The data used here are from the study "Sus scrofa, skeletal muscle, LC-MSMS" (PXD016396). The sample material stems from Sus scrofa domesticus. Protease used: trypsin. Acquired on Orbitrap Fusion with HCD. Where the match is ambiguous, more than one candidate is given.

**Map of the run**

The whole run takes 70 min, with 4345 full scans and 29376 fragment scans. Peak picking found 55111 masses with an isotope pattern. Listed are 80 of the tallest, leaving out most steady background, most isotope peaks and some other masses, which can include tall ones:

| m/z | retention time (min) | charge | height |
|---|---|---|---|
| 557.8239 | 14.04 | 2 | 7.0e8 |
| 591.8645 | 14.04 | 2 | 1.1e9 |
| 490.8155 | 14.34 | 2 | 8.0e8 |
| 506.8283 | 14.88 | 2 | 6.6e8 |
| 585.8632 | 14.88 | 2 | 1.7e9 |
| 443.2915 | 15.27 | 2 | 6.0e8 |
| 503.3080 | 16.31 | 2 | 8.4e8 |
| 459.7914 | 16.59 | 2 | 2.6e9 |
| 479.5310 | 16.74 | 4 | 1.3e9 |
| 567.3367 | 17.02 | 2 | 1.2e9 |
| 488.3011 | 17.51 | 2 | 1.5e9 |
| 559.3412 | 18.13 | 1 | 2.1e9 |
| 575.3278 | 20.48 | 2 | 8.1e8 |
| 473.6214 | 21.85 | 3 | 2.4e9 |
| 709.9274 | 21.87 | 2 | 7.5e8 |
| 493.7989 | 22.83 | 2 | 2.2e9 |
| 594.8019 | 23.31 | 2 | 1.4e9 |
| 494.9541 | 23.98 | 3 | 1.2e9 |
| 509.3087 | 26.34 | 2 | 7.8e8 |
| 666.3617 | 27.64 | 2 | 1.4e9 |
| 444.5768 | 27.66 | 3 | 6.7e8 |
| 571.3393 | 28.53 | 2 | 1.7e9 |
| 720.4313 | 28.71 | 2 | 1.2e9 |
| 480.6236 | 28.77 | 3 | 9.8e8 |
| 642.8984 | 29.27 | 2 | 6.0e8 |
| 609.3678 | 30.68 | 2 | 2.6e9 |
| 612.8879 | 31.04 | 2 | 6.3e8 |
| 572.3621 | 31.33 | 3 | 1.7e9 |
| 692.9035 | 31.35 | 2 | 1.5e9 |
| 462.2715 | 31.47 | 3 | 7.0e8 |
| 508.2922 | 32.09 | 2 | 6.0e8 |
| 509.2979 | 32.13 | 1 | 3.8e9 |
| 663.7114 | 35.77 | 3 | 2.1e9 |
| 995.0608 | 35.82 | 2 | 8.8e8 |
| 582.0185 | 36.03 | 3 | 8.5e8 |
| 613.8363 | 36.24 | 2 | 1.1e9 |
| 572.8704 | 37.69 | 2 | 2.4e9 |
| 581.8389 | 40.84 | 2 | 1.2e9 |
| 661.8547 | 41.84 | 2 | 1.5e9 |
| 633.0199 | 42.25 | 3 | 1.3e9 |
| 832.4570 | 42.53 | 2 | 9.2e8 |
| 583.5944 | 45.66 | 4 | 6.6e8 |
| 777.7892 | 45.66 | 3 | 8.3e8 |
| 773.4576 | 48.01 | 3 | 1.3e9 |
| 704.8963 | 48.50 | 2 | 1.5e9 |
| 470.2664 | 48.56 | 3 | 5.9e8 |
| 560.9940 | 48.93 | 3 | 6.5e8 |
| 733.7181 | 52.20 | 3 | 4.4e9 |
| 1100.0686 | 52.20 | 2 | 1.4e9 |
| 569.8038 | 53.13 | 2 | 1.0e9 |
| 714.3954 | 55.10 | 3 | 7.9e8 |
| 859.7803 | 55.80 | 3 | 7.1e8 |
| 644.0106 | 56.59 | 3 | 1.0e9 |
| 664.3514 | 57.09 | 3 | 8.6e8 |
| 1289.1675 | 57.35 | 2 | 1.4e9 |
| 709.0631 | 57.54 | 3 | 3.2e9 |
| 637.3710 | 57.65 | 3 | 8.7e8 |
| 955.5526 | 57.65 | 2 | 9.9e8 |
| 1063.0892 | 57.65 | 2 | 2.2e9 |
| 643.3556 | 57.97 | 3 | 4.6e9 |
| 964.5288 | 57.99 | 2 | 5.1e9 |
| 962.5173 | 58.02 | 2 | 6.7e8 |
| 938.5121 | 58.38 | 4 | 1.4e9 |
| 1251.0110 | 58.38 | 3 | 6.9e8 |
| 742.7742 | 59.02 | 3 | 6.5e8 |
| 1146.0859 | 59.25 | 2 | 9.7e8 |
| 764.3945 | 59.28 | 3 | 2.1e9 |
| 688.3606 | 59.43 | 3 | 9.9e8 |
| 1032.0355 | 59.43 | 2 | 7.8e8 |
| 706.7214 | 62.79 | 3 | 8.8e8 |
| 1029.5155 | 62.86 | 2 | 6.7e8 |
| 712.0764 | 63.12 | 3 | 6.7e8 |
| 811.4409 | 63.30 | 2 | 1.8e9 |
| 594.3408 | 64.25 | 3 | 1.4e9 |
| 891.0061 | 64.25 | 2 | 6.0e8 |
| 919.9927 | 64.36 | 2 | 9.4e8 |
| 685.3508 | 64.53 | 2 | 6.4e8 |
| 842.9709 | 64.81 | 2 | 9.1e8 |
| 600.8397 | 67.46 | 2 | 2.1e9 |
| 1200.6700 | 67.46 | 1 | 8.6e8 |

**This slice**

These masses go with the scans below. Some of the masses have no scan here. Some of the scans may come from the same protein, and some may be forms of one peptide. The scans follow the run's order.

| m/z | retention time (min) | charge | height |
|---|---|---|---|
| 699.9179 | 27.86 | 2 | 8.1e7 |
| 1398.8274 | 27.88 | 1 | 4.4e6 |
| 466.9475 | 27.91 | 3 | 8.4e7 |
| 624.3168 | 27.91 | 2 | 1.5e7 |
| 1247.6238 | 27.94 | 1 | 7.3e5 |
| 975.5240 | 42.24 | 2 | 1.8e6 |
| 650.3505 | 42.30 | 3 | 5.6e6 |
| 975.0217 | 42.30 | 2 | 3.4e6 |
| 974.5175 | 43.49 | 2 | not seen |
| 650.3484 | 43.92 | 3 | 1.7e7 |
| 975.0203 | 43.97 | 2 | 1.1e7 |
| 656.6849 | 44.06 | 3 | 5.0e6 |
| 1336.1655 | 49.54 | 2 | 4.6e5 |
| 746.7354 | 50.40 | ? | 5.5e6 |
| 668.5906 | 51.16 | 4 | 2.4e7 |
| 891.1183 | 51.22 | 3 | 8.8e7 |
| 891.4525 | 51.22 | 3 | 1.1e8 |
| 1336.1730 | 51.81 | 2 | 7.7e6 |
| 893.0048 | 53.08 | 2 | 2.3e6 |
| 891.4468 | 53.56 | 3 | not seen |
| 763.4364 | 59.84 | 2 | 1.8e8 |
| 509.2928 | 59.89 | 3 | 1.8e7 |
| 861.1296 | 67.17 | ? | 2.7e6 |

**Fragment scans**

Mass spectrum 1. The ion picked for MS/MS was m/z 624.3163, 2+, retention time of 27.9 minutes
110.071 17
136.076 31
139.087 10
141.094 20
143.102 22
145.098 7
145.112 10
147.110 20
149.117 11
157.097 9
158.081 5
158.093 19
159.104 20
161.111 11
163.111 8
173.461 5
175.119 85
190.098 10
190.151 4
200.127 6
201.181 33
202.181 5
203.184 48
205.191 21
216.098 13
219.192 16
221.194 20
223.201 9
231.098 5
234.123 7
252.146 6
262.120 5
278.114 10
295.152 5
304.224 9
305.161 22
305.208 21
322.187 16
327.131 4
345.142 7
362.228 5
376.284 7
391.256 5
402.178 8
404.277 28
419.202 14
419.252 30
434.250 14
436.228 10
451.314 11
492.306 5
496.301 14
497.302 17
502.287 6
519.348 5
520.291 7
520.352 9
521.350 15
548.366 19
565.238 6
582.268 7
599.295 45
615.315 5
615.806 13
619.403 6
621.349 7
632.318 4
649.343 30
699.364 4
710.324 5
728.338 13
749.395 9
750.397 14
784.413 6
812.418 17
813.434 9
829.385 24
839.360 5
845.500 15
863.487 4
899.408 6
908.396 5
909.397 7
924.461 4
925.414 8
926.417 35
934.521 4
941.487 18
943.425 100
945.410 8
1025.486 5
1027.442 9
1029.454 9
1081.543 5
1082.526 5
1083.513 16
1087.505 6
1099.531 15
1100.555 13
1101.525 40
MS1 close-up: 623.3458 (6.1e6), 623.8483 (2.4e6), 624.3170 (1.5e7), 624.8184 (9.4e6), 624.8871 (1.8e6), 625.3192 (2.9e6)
Peptide matches:
1) (itraq8)-NTEYNFR (prob. 0.99)
Annotated peaks: 136.076 immonium Y; 158.093 y(1)-NH3; 175.119 y(1); 305.161 y(2)-NH3; 322.187 y(2); 419.202 y(3)-NH3; 419.252 b(1); 436.228 y(3); 492.306 a(2); 582.268 y(4)-NH3; 599.295 y(4); 615.315 prec-H2O²⁺; 615.806 prec-NH3²⁺; 621.349 a(3); 632.318 b(3)-NH3; 649.343 b(3); 710.324 y(5)-H2O; 728.338 y(5); 784.413 a(4); 812.418 b(4); 829.385 y(6)

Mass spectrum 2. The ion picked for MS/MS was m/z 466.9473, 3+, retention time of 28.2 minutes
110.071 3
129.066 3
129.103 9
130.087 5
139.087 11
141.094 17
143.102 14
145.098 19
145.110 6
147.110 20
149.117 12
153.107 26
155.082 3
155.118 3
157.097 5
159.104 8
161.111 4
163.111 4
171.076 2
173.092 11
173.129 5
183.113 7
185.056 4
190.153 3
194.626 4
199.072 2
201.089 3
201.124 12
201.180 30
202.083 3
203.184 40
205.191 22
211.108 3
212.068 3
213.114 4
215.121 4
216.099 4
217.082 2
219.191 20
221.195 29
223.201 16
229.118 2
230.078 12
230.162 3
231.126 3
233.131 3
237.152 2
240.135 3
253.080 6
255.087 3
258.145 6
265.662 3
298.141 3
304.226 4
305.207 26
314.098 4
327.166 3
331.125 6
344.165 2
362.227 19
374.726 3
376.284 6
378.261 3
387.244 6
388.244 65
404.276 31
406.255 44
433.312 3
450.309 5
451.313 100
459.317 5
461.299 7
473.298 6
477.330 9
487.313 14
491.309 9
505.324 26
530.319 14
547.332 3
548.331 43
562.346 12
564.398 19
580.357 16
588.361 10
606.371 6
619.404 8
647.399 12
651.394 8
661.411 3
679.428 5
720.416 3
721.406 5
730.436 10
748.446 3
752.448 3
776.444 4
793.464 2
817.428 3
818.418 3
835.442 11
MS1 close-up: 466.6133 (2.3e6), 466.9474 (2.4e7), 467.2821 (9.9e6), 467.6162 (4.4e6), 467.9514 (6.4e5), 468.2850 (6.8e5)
Peptide matches:
1) (itraq8)-VSGVTAEK(itraq8) (prob. 0.99)
Annotated peaks: 258.145 internal-GVT; 376.284 a(1); 404.276 b(1); 451.313 y(1); 473.298 b(2)-H2O; 491.309 b(2); 530.319 b(3)-H2O; 548.331 b(3); 562.346 y(2)-H2O; 580.357 y(2); 619.404 a(4); 647.399 b(4); 651.394 y(3); 730.436 b(5)-H2O; 748.446 b(5); 752.448 y(4)

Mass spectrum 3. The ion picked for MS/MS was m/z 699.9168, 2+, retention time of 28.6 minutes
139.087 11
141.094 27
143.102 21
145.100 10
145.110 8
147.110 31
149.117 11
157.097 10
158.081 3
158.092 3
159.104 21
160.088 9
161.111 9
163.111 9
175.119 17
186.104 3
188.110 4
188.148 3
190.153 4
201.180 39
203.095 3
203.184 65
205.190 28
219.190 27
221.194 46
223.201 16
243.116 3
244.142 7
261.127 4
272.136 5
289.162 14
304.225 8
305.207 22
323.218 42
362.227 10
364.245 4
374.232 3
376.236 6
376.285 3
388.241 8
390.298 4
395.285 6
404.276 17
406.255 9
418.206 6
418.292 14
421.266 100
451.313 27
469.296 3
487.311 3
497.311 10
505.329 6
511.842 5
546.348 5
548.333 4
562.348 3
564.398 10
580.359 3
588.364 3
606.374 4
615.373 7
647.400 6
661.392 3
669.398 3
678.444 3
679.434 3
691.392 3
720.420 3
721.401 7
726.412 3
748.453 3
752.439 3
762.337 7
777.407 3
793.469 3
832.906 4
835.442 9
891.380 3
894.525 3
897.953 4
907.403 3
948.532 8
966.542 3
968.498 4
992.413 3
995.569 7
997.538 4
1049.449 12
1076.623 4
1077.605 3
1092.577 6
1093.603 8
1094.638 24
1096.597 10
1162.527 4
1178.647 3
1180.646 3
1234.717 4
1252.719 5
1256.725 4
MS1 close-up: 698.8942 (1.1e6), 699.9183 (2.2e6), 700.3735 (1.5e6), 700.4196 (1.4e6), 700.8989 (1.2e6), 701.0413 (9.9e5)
The same neutral mass as scan 2, at another charge and at about the same time. The peaks in common include scan 2's b(1), b(3), b(4), b(5), y(1), y(2) and y(4).
Peptide matches:
1) (itraq8)-VSGVTAEK(itraq8) (prob. 0.90)
Annotated peaks: 376.285 a(1); 404.276 b(1); 451.313 y(1); 548.333 b(3); 562.348 y(2)-H2O; 580.359 y(2); 647.400 b(4); 748.453 b(5); 752.439 y(4); 948.532 b(7); 995.569 y(7)

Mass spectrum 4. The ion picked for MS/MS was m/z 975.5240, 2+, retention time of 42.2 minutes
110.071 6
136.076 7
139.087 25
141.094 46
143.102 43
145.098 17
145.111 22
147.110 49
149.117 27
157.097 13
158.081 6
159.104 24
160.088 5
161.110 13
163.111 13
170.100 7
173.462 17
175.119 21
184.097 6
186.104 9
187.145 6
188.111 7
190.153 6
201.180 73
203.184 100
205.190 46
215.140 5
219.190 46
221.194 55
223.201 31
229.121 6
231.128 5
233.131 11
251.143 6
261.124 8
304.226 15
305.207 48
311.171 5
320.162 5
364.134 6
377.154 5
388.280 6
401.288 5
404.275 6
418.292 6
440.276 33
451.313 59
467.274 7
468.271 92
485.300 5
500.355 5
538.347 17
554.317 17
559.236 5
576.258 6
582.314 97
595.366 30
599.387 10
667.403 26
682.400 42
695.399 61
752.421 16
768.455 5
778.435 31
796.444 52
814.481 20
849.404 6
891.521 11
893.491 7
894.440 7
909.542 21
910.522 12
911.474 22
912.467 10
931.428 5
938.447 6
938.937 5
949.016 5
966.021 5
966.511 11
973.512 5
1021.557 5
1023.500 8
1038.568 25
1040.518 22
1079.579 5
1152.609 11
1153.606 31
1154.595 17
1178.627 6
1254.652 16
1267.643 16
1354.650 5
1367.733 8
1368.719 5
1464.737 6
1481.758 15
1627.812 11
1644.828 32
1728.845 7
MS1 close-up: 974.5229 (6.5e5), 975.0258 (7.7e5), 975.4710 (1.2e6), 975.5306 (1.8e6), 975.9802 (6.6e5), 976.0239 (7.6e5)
Peptide matches:
1) (itraq8)-YNLTLENN(deam)SGSK(itraq8) picked at isotope +1 (prob. 0.90)
Annotated peaks: 136.076 immonium Y; 440.276 a(1); 451.313 y(1); 468.271 b(1); 538.347 y(2); 554.317 a(2); 582.314 b(2); 595.366 y(3); 667.403 a(3); 682.400 y(4); 695.399 b(3); 768.455 a(4); 778.435 b(4)-H2O; 796.444 b(4); 891.521 b(5)-H2O; 894.440 y(6)-NH3; 909.542 b(5); 911.474 y(6); 966.021 prec-H2O²⁺; 966.511 prec-NH3²⁺; 1021.557 b(6)-NH3; 1023.500 y(7)-NH3; 1038.568 b(6); 1040.518 y(7); 1152.609 b(7); 1153.606 y(8); 1254.652 y(9); 1267.643 b(8); 1354.650 b(9); 1367.733 y(10); 1464.737 y(11)-NH3; 1481.758 y(11)

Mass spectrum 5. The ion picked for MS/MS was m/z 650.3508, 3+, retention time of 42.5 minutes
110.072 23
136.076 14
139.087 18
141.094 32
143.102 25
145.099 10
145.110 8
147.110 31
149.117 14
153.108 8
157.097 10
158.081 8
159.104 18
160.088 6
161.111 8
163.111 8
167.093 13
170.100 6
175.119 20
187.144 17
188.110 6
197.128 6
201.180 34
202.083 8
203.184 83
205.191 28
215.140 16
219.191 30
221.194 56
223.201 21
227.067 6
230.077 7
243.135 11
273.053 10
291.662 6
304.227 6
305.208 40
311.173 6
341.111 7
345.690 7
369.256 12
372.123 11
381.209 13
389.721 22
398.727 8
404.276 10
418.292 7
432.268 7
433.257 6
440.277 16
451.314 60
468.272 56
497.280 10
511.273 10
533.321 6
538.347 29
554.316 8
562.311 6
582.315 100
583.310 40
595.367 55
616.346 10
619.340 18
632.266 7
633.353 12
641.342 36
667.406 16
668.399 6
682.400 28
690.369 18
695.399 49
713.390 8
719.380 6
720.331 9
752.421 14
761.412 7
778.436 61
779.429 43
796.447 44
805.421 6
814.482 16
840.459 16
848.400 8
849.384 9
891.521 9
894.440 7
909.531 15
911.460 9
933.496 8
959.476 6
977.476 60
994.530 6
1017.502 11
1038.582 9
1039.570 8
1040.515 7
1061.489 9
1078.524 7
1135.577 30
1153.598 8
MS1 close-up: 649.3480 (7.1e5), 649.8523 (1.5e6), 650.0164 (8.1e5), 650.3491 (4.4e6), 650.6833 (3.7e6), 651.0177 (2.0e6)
Peptide matches:
1) (itraq8)-YNLTLENN(deam)SGSK(itraq8) (prob. 0.99)
Annotated peaks: 136.076 immonium Y; 440.277 a(1); 451.314 y(1); 468.272 b(1); 538.347 y(2); 554.316 a(2); 582.315 b(2); 595.367 y(3); 667.406 a(3); 682.400 y(4); 695.399 b(3); 778.436 b(4)-H2O; 779.429 b(4)-NH3; 796.447 b(4); 891.521 b(5)-H2O; 894.440 y(6)-NH3; 909.531 b(5); 911.460 y(6); 1038.582 b(6); 1040.515 y(7); 1135.577 b(7)-NH3; 1153.598 y(8)

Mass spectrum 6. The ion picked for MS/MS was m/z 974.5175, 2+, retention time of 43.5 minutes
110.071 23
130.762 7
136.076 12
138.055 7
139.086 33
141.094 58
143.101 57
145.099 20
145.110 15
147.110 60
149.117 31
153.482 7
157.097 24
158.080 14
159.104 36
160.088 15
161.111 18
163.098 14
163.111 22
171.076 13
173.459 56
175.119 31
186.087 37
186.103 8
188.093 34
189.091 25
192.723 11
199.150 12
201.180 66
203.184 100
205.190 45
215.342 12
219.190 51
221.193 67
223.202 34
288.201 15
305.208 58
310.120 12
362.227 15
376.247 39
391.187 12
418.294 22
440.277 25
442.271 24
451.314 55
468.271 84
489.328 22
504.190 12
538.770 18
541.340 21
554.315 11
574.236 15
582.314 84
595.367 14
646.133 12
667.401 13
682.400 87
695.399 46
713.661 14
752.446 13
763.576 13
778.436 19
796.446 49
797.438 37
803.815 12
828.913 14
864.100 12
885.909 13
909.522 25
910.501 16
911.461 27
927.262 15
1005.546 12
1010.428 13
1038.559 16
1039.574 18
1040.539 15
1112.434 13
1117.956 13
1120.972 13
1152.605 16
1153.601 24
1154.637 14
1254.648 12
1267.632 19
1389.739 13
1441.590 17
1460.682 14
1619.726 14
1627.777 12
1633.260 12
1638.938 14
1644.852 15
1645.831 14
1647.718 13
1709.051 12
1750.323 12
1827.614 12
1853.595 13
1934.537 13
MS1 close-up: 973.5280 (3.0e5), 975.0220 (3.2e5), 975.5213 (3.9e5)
Relative to scan 5, this peptide measures about 1.01 Da lighter. Recurring here: that scan's b(2), b(3), b(4), b(5), b(6), y(1), y(3) and y(4).
Peptide matches:
1) (itraq8)-YNLTLENNSGSK(itraq8) (prob. 0.90)
Annotated peaks: 136.076 immonium Y; 305.208 tag ion; 440.277 a(1); 451.314 y(1); 468.271 b(1); 554.315 a(2); 582.314 b(2); 595.367 y(3); 667.401 a(3); 682.400 y(4); 695.399 b(3); 778.436 b(4)-H2O; 796.446 b(4); 909.522 b(5); 1038.559 b(6); 1152.605 b(7)

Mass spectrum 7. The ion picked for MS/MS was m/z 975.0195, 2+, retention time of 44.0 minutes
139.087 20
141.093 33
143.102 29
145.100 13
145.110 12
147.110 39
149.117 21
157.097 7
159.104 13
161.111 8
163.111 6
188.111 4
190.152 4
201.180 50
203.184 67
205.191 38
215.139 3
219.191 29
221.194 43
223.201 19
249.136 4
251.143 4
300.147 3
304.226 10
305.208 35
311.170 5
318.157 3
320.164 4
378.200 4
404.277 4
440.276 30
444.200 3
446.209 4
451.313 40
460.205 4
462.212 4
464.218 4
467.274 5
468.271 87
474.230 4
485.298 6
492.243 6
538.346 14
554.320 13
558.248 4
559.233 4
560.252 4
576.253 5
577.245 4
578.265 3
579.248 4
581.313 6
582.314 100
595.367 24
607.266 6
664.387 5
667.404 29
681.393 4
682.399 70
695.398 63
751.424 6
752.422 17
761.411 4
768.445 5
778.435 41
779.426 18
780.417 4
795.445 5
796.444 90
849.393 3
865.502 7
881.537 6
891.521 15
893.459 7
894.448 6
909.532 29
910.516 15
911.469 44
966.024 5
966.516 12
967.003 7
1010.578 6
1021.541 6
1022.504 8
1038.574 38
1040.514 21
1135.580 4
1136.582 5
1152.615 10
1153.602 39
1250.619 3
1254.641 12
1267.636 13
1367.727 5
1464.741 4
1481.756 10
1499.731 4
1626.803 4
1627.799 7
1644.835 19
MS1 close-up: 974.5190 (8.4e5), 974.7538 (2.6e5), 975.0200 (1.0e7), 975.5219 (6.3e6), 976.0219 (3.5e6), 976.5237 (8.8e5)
Same neutral mass as scan 5, in a different charge state. The peaks in common include scan 5's b(6), y(1), y(2), y(3), y(4), y(6), y(7) and y(8).
Peptide matches:
1) (itraq8)-YNLTLENN(deam)SGSK(itraq8) (prob. 0.99)
Annotated peaks: 215.139 internal-LT; 440.276 a(1); 451.313 y(1); 468.271 b(1); 538.346 y(2); 554.320 a(2); 582.314 b(2); 595.367 y(3); 664.387 y(4)-H2O; 667.404 a(3); 682.399 y(4); 695.398 b(3); 768.445 a(4); 778.435 b(4)-H2O; 779.426 b(4)-NH3; 796.444 b(4); 881.537 a(5); 891.521 b(5)-H2O; 893.459 y(6)-H2O; 894.448 y(6)-NH3; 909.532 b(5); 911.469 y(6); 966.024 prec-H2O²⁺; 966.516 prec-NH3²⁺; 1010.578 a(6); 1021.541 b(6)-NH3; 1022.504 y(7)-H2O; 1038.574 b(6); 1040.514 y(7); 1135.580 b(7)-NH3; 1136.582 y(8)-NH3; 1152.615 b(7); 1153.602 y(8); 1250.619 b(8)-NH3; 1254.641 y(9); 1267.636 b(8); 1367.727 y(10); 1464.741 y(11)-NH3; 1481.756 y(11)

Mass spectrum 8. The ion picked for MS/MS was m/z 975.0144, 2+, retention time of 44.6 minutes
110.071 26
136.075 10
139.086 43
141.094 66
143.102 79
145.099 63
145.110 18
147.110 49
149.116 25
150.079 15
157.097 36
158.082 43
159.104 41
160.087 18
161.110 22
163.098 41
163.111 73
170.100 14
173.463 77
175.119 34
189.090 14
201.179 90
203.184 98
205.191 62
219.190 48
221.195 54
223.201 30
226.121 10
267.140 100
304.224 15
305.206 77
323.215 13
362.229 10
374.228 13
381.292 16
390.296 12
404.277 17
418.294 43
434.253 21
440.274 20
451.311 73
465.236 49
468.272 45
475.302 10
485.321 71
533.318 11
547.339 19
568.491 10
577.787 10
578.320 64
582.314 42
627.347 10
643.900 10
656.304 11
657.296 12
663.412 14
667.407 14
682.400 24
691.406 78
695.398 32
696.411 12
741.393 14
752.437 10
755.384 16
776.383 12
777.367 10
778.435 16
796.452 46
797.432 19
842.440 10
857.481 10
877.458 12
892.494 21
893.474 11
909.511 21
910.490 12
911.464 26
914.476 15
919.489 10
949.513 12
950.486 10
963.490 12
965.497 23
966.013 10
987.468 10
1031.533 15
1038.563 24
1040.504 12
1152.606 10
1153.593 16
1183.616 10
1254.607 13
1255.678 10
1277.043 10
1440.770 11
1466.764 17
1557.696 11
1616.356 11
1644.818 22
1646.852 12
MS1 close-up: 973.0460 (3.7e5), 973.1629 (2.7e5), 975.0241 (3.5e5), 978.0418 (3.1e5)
The same precursor as scan 7. Recurring here: that scan's b(4), b(6), b(7), y(1), y(4), y(6), y(7) and y(8).
Peptide matches:
1) (itraq8)-YNLTLENN(deam)SGSK(itraq8) (prob. 0.99)
Annotated peaks: 136.075 immonium Y; 440.274 a(1); 451.311 y(1); 468.272 b(1); 582.314 b(2); 667.407 a(3); 682.400 y(4); 695.398 b(3); 741.393 y(11)²⁺; 778.435 b(4)-H2O; 796.452 b(4); 797.432 y(5); 892.494 b(5)-NH3; 893.474 y(6)-H2O; 909.511 b(5); 911.464 y(6); 966.013 prec-H2O²⁺; 1038.563 b(6); 1040.504 y(7); 1152.606 b(7); 1153.593 y(8)

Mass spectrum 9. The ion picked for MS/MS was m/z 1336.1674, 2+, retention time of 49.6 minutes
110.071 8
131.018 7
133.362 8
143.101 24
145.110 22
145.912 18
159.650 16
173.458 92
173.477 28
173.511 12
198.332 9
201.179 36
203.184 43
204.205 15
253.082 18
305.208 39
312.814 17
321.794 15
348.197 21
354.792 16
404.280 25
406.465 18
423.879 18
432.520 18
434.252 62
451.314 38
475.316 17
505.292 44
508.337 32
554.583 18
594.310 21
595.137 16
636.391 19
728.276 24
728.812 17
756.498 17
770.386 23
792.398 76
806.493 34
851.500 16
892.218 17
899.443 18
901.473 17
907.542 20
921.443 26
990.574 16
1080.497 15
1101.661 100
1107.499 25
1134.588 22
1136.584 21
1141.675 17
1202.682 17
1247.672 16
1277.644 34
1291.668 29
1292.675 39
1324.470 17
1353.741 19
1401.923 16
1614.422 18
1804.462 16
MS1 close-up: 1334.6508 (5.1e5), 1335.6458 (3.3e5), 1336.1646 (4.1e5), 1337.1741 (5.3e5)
Peptide matches:
1) (itraq8)-EATADEWTTC(cam)TPPTGLQGK(itraq8) (prob. 0.99)
Annotated peaks: 305.208 tag ion; 434.252 b(1); 451.314 y(1); 505.292 b(2); 508.337 y(2); 636.391 y(3); 792.398 b(5); 806.493 y(5); 907.542 y(6); 921.443 b(6); 1101.661 y(8); 1107.499 b(7); 1202.682 y(9)

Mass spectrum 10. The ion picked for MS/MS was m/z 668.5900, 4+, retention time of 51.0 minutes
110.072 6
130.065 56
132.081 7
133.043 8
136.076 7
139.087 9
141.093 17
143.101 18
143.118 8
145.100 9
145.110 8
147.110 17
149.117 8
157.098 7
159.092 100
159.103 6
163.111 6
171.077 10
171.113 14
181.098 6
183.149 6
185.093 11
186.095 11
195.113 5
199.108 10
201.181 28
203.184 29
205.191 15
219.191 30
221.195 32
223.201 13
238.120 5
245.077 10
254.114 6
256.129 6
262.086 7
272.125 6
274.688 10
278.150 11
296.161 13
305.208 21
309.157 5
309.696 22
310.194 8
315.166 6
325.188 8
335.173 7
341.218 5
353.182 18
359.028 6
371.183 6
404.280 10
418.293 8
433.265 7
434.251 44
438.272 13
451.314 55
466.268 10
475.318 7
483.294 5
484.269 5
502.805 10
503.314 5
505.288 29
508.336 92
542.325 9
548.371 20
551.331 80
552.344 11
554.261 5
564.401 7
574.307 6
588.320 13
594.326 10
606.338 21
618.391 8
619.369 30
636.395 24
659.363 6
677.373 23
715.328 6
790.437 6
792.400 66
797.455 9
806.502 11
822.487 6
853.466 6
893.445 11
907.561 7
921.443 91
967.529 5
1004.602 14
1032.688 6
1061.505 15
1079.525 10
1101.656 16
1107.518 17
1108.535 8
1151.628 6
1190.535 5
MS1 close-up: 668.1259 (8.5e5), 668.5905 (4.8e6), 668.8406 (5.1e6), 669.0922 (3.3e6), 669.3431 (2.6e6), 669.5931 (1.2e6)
Same neutral mass as scan 9, in a different charge state. Recurring here: that scan's b(6), b(7), y(1), y(2), y(3), y(5), y(6) and y(8).
Peptide matches:
1) (itraq8)-EATADEWTTC(cam)TPPTGLQGK(itraq8) (prob. 0.99)
Annotated peaks: 133.043 immonium C(cam); 143.118 internal-GL-CO; 159.092 immonium W; 171.113 internal-GL; 181.098 internal-TP-H2O; 195.113 internal-PP; 199.108 internal-TP; 238.120 internal-PTG-H2O; 245.077 internal-DE; 256.129 internal-PTG; 262.086 internal-TC(cam); 278.150 internal-TPP-H2O; 296.161 internal-TPP; 310.194 y(3)-NH3²⁺; 353.182 internal-PPTG; 434.251 b(1); 451.314 y(1); 502.805 y(7)²⁺; 505.288 b(2); 508.336 y(2); 542.325 y(8)-H2O²⁺; 551.331 y(8)²⁺; 588.320 b(3)-H2O; 594.326 internal-PPTGLQ; 606.338 b(3); 619.369 y(3)-NH3; 636.395 y(3); 659.363 b(4)-H2O; 677.373 b(4); 792.400 b(5); 806.502 y(5); 893.445 a(6); 907.561 y(6); 921.443 b(6); 1004.602 y(7); 1079.525 a(7); 1101.656 y(8); 1107.518 b(7)

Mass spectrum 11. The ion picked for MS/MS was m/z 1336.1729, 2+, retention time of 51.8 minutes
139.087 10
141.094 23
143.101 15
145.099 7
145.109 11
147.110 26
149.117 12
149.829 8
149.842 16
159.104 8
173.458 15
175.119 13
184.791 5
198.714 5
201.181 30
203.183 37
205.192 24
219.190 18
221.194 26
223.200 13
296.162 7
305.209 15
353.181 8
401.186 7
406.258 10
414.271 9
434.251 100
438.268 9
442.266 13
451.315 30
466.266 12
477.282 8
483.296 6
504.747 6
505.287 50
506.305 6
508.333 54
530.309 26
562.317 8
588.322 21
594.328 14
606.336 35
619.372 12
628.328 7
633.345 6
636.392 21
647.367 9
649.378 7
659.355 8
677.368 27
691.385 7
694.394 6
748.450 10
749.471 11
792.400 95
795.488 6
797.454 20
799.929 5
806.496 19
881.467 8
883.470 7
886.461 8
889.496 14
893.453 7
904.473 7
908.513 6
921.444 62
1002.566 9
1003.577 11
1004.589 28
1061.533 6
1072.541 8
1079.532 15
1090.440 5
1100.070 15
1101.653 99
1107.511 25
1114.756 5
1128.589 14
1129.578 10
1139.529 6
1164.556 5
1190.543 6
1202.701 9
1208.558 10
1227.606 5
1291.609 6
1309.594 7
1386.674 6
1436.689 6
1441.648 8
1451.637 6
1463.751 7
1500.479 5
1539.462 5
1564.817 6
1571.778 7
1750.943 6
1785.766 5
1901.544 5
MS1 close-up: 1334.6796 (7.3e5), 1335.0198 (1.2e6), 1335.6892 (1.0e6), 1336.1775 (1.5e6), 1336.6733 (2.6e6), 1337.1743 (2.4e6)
Same neutral mass as scan 10, in a different charge state. Recurring here: that scan's b(6), b(7), y(1), y(2), y(3), y(5), y(7) and y(8).
Peptide matches:
1) (itraq8)-EATADEWTTC(cam)TPPTGLQGK(itraq8) (prob. 0.99)
Annotated peaks: 305.209 tag ion; 353.181 internal-PPTG; 406.258 a(1); 434.251 b(1); 451.315 y(1); 505.287 b(2); 508.333 y(2); 588.322 b(3)-H2O; 606.336 b(3); 619.372 y(3)-NH3; 636.392 y(3); 649.378 a(4); 659.355 b(4)-H2O; 677.368 b(4); 749.471 y(4); 792.400 b(5); 806.496 y(5); 921.444 b(6); 1004.589 y(7); 1101.653 y(8); 1107.511 b(7); 1190.543 b(8)-H2O; 1202.701 y(9); 1208.558 b(8); 1291.609 b(9)-H2O; 1309.594 b(9); 1451.637 b(10)-H2O; 1463.751 y(11); 1564.817 y(12)

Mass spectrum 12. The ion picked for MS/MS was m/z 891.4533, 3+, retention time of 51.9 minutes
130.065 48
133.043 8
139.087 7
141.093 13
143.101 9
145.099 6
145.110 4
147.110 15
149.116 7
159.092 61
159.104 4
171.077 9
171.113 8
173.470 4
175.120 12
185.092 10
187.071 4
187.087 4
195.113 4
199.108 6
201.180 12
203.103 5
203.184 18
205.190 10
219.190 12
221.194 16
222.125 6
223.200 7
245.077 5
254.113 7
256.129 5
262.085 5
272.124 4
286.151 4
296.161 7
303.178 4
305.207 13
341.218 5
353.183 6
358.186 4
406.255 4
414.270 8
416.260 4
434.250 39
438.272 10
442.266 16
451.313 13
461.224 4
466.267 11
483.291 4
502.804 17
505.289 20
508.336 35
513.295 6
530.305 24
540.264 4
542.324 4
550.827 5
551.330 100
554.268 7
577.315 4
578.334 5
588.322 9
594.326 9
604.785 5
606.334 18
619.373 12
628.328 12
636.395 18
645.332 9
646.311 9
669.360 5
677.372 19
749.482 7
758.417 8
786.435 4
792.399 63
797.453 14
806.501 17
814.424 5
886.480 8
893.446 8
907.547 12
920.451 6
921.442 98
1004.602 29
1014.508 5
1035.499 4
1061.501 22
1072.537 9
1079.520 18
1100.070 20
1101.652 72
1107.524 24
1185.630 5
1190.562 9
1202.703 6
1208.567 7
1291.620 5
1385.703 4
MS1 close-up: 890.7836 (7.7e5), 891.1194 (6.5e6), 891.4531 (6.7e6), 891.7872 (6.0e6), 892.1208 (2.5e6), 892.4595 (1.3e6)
Peptide matches:
1) (itraq8)-EATADEWTTC(cam)TPPTGLQGK(itraq8) picked at isotope +1 (prob. 0.99)
Annotated peaks: 133.043 immonium C(cam); 159.092 immonium W; 171.113 internal-GL; 185.092 internal-TT-H2O; 187.071 internal-AD; 195.113 internal-PP; 199.108 internal-TP; 203.103 internal-TT; 245.077 internal-DE; 256.129 internal-PTG; 262.085 internal-TC(cam); 296.161 internal-TPP; 353.183 internal-PPTG; 406.255 a(1); 434.250 b(1); 451.313 y(1); 466.267 internal-PPTGL; 502.804 y(7)²⁺; 505.289 b(2); 508.336 y(2); 542.324 y(8)-H2O²⁺; 551.330 y(8)²⁺; 578.334 a(3); 588.322 b(3)-H2O; 594.326 internal-PPTGLQ; 606.334 b(3); 619.373 y(3)-NH3; 636.395 y(3); 677.372 b(4); 749.482 y(4); 792.399 b(5); 806.501 y(5); 893.446 a(6); 907.547 y(6); 921.442 b(6); 1004.602 y(7); 1079.520 a(7); 1101.652 y(8); 1107.524 b(7); 1190.562 b(8)-H2O; 1202.703 y(9); 1208.567 b(8); 1291.620 b(9)-H2O

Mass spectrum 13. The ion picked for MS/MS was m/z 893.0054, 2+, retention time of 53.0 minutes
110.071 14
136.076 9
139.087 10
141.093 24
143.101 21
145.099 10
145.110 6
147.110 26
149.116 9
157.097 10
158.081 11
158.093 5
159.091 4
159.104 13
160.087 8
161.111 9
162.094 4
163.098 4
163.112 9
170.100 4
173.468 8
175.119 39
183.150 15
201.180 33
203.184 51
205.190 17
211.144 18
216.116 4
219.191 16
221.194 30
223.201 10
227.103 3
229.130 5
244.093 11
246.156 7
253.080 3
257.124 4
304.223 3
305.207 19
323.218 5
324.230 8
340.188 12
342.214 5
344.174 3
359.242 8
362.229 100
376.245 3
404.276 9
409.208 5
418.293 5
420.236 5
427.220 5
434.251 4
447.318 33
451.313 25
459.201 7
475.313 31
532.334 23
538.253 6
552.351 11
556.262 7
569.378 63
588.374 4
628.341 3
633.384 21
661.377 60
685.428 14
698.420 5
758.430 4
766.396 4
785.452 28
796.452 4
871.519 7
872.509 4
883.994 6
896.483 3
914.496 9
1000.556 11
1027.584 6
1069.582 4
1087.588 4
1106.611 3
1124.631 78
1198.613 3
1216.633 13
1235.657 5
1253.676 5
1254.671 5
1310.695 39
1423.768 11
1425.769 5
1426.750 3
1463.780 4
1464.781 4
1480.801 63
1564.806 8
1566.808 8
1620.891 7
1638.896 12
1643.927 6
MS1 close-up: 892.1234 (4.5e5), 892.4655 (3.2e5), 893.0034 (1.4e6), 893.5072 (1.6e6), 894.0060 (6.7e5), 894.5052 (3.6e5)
Peptide matches:
1) (itraq8)-GIGEPLESEPIIAR (prob. 0.99)
Annotated peaks: 158.093 y(1)-NH3; 175.119 y(1); 183.150 internal-PL-CO; 211.144 internal-PL; 227.103 internal-EP; 229.130 y(2)-NH3; 246.156 y(2); 324.230 internal-PII; 340.188 internal-EPL; 342.214 y(3)-NH3; 359.242 y(3); 362.229 b(1); 427.220 internal-PLES; 447.318 a(2); 475.313 b(2); 532.334 b(3); 552.351 y(5)-NH3; 556.262 internal-PLESE; 569.378 y(5); 633.384 a(4); 661.377 b(4); 698.420 y(6); 758.430 b(5); 785.452 y(7); 871.519 b(6); 883.994 prec-H2O²⁺; 896.483 y(8)-H2O; 914.496 y(8); 1000.556 b(7); 1027.584 y(9); 1069.582 b(8)-H2O; 1087.588 b(8); 1106.611 y(10)-H2O; 1124.631 y(10); 1198.613 b(9)-H2O; 1216.633 b(9); 1235.657 y(11)-H2O; 1253.676 y(11); 1254.671 y(11) 13C; 1310.695 y(12); 1423.768 y(13); 1426.750 b(11)

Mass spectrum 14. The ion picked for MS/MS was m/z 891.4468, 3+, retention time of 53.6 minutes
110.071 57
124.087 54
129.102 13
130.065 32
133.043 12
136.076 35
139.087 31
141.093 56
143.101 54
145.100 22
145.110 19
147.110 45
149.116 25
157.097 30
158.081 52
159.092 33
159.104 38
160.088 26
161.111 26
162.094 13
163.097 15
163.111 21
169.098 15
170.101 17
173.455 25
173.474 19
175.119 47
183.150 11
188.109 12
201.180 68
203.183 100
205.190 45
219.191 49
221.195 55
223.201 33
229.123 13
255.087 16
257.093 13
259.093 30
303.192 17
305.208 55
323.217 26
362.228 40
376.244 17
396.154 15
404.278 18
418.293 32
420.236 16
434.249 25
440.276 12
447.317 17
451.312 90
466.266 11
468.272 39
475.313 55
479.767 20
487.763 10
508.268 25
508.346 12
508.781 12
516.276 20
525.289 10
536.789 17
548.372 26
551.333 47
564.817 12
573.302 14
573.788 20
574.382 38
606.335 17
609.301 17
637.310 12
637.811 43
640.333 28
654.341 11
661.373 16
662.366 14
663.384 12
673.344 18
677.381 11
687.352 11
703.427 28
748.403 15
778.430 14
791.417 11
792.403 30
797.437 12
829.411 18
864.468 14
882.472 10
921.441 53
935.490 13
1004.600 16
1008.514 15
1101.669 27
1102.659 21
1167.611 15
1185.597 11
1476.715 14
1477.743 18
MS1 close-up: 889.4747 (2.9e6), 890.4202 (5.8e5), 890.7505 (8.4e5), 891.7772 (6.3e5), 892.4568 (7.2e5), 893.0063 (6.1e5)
Peptide matches:
1) (itraq8)-EATADEWTTC(cam)TPPTGLQGK(itraq8) picked at isotope +1 (prob. 0.70)
Annotated peaks: 133.043 immonium C(cam); 159.092 immonium W; 434.249 b(1); 451.312 y(1); 508.346 y(2); 551.333 y(8)²⁺; 606.335 b(3); 677.381 b(4); 792.403 b(5); 921.441 b(6); 1004.600 y(7); 1101.669 y(8)

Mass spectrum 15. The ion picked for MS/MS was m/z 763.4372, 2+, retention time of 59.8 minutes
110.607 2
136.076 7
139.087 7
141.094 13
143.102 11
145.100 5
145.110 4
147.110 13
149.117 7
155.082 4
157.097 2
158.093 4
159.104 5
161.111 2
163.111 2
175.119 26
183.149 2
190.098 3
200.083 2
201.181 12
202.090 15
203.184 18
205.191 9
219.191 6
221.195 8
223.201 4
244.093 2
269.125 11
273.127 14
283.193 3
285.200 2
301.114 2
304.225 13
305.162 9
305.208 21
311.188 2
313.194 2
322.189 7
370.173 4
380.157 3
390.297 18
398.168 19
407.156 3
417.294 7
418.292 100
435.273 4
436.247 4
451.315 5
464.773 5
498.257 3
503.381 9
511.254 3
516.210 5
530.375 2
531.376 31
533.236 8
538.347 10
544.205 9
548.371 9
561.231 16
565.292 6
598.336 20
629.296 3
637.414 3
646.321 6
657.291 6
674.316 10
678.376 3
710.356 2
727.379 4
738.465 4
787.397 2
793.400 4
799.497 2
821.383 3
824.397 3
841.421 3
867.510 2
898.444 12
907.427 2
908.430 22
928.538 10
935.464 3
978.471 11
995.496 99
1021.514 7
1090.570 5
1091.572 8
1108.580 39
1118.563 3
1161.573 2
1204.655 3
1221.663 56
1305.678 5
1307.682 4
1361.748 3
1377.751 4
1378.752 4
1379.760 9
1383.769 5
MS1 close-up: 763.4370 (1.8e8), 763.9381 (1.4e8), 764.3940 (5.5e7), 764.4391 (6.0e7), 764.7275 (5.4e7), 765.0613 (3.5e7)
Peptide matches:
1) (itraq8)-LLPGNEYIFR (prob. 0.99)
Annotated peaks: 136.076 immonium Y; 155.082 internal-PG; 158.093 y(1)-NH3; 175.119 y(1); 244.093 internal-NE; 269.125 internal-PGN; 301.114 internal-GNE; 305.162 y(2)-NH3; 322.189 y(2); 398.168 internal-PGNE; 407.156 internal-NEY; 418.292 b(1); 435.273 y(3); 498.257 y(8)²⁺; 503.381 a(2); 531.376 b(2); 561.231 internal-PGNEY; 598.336 y(4); 674.316 internal-PGNEYI; 710.356 y(5)-NH3; 727.379 y(5); 799.497 b(5); 824.397 y(6)-NH3; 841.421 y(6); 898.444 y(7); 928.538 b(6); 978.471 y(8)-NH3; 995.496 y(8); 1090.570 y(9)-H2O; 1108.580 y(9)
Looks chimeric with: (itraq8)-MEIDDLASNMETVSK(itraq8), charge 3, m/z 764.39; its peaks: 538.347 y(2); 738.465 y(4); 867.510 y(5); 908.430 b(5); 1021.514 b(6)

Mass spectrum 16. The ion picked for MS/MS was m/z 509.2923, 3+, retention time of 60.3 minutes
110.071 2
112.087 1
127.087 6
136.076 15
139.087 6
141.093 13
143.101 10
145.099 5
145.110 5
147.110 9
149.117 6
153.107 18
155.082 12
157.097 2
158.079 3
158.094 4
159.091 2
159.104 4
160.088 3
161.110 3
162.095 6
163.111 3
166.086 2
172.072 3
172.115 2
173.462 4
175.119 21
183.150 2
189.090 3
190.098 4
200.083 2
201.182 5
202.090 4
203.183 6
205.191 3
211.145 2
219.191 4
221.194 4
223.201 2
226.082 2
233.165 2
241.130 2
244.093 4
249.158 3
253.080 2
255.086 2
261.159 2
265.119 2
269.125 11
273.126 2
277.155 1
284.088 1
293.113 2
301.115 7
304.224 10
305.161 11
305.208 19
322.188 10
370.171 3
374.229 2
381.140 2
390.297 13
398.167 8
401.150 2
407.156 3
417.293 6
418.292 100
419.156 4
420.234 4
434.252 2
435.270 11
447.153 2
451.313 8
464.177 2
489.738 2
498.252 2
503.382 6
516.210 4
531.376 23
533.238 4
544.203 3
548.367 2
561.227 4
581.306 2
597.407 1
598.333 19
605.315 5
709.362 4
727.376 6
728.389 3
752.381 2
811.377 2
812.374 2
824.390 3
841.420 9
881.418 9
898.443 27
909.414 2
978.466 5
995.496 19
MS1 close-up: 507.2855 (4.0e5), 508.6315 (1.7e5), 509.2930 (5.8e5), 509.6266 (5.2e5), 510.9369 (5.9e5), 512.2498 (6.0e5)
Same neutral mass as scan 15, at another charge and at about the same time. Recurring here: that scan's y(2), y(3), y(4), y(5), y(6), y(7), y(8) and y(8)²⁺.
Peptide matches:
1) (itraq8)-LLPGNEYIFR (prob. 0.99)
Annotated peaks: 112.087 immonium R-NH3; 127.087 internal-PG-CO; 136.076 immonium Y; 155.082 internal-PG; 158.094 y(1)-NH3; 172.072 internal-GN; 175.119 y(1); 183.150 internal-LP-CO; 211.145 internal-LP; 226.082 internal-NE-H2O; 233.165 internal-IF-CO; 244.093 internal-NE; 249.158 internal-YI-CO; 261.159 internal-IF; 265.119 internal-EY-CO; 269.125 internal-PGN; 277.155 internal-YI; 293.113 internal-EY; 301.115 internal-GNE; 305.161 y(2)-NH3; 322.188 y(2); 390.297 a(1); 398.167 internal-PGNE; 407.156 internal-NEY; 418.292 b(1); 435.270 y(3); 464.177 internal-GNEY; 489.738 y(8)-NH3²⁺; 498.252 y(8)²⁺; 503.382 a(2); 531.376 b(2); 561.227 internal-PGNEY; 581.306 y(4)-NH3; 598.333 y(4); 709.362 y(5)-H2O; 727.376 y(5); 824.390 y(6)-NH3; 841.420 y(6); 881.418 y(7)-NH3; 898.443 y(7); 978.466 y(8)-NH3; 995.496 y(8)

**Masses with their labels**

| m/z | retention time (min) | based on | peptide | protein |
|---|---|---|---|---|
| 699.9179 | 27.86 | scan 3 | (itraq8)-VSGVTAEK(itraq8) | Titin (A0A480SN35) |
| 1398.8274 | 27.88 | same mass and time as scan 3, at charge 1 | (itraq8)-VSGVTAEK(itraq8) | Titin (A0A480SN35) |
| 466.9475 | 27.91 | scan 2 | (itraq8)-VSGVTAEK(itraq8) | Titin (A0A480SN35) |
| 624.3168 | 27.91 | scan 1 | (itraq8)-NTEYNFR | Titin (A0A480SN35) |
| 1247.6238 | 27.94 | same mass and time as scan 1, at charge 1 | (itraq8)-NTEYNFR | Titin (A0A480SN35) |
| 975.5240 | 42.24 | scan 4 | (itraq8)-YNLTLENN(deam)SGSK(itraq8) picked at isotope +1 | Titin (A0A480SN35) |
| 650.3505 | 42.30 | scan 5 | (itraq8)-YNLTLENN(deam)SGSK(itraq8) | Titin (A0A480SN35) |
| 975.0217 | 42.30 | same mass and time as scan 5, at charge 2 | (itraq8)-YNLTLENN(deam)SGSK(itraq8) | Titin (A0A480SN35) |
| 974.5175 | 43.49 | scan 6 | (itraq8)-YNLTLENNSGSK(itraq8) | Titin (A0A480SN35) |
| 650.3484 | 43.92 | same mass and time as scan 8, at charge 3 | (itraq8)-YNLTLENN(deam)SGSK(itraq8) | Titin (A0A480SN35) |
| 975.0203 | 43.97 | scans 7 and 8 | (itraq8)-YNLTLENN(deam)SGSK(itraq8) | Titin (A0A480SN35) |
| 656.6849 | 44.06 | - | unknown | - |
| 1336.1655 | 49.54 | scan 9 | (itraq8)-EATADEWTTC(cam)TPPTGLQGK(itraq8) | Titin (A0A480SN35) |
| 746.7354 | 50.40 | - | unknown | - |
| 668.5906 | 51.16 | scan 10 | (itraq8)-EATADEWTTC(cam)TPPTGLQGK(itraq8) | Titin (A0A480SN35) |
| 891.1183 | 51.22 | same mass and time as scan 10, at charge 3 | (itraq8)-EATADEWTTC(cam)TPPTGLQGK(itraq8) | Titin (A0A480SN35) |
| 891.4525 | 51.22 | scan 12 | (itraq8)-EATADEWTTC(cam)TPPTGLQGK(itraq8) picked at isotope +1 | Titin (A0A480SN35) |
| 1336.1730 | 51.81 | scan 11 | (itraq8)-EATADEWTTC(cam)TPPTGLQGK(itraq8) | Titin (A0A480SN35) |
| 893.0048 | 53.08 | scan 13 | (itraq8)-GIGEPLESEPIIAR | Titin (A0A480SN35) |
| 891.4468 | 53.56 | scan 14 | (itraq8)-EATADEWTTC(cam)TPPTGLQGK(itraq8) picked at isotope +1 (uncertain) | Titin (A0A480SN35), if the peptide is right |
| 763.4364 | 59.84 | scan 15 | (itraq8)-LLPGNEYIFR | Titin (A0A480SN35) |
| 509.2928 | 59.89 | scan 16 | (itraq8)-LLPGNEYIFR | Titin (A0A480SN35) |
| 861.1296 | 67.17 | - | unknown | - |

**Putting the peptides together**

- Scans 1, 2, 3, 4, 5, 6, 7, 8, 9, 10, 11, 12, 13, 15 and 16: 6 peptides of Titin (A0A480SN35). These scans cover residues 19586-19593, 19641-19650, 19658-19671, 19818-19836, 19846-19852 and 19951-19962 of its 28113 residues. Scan 14 may belong here too.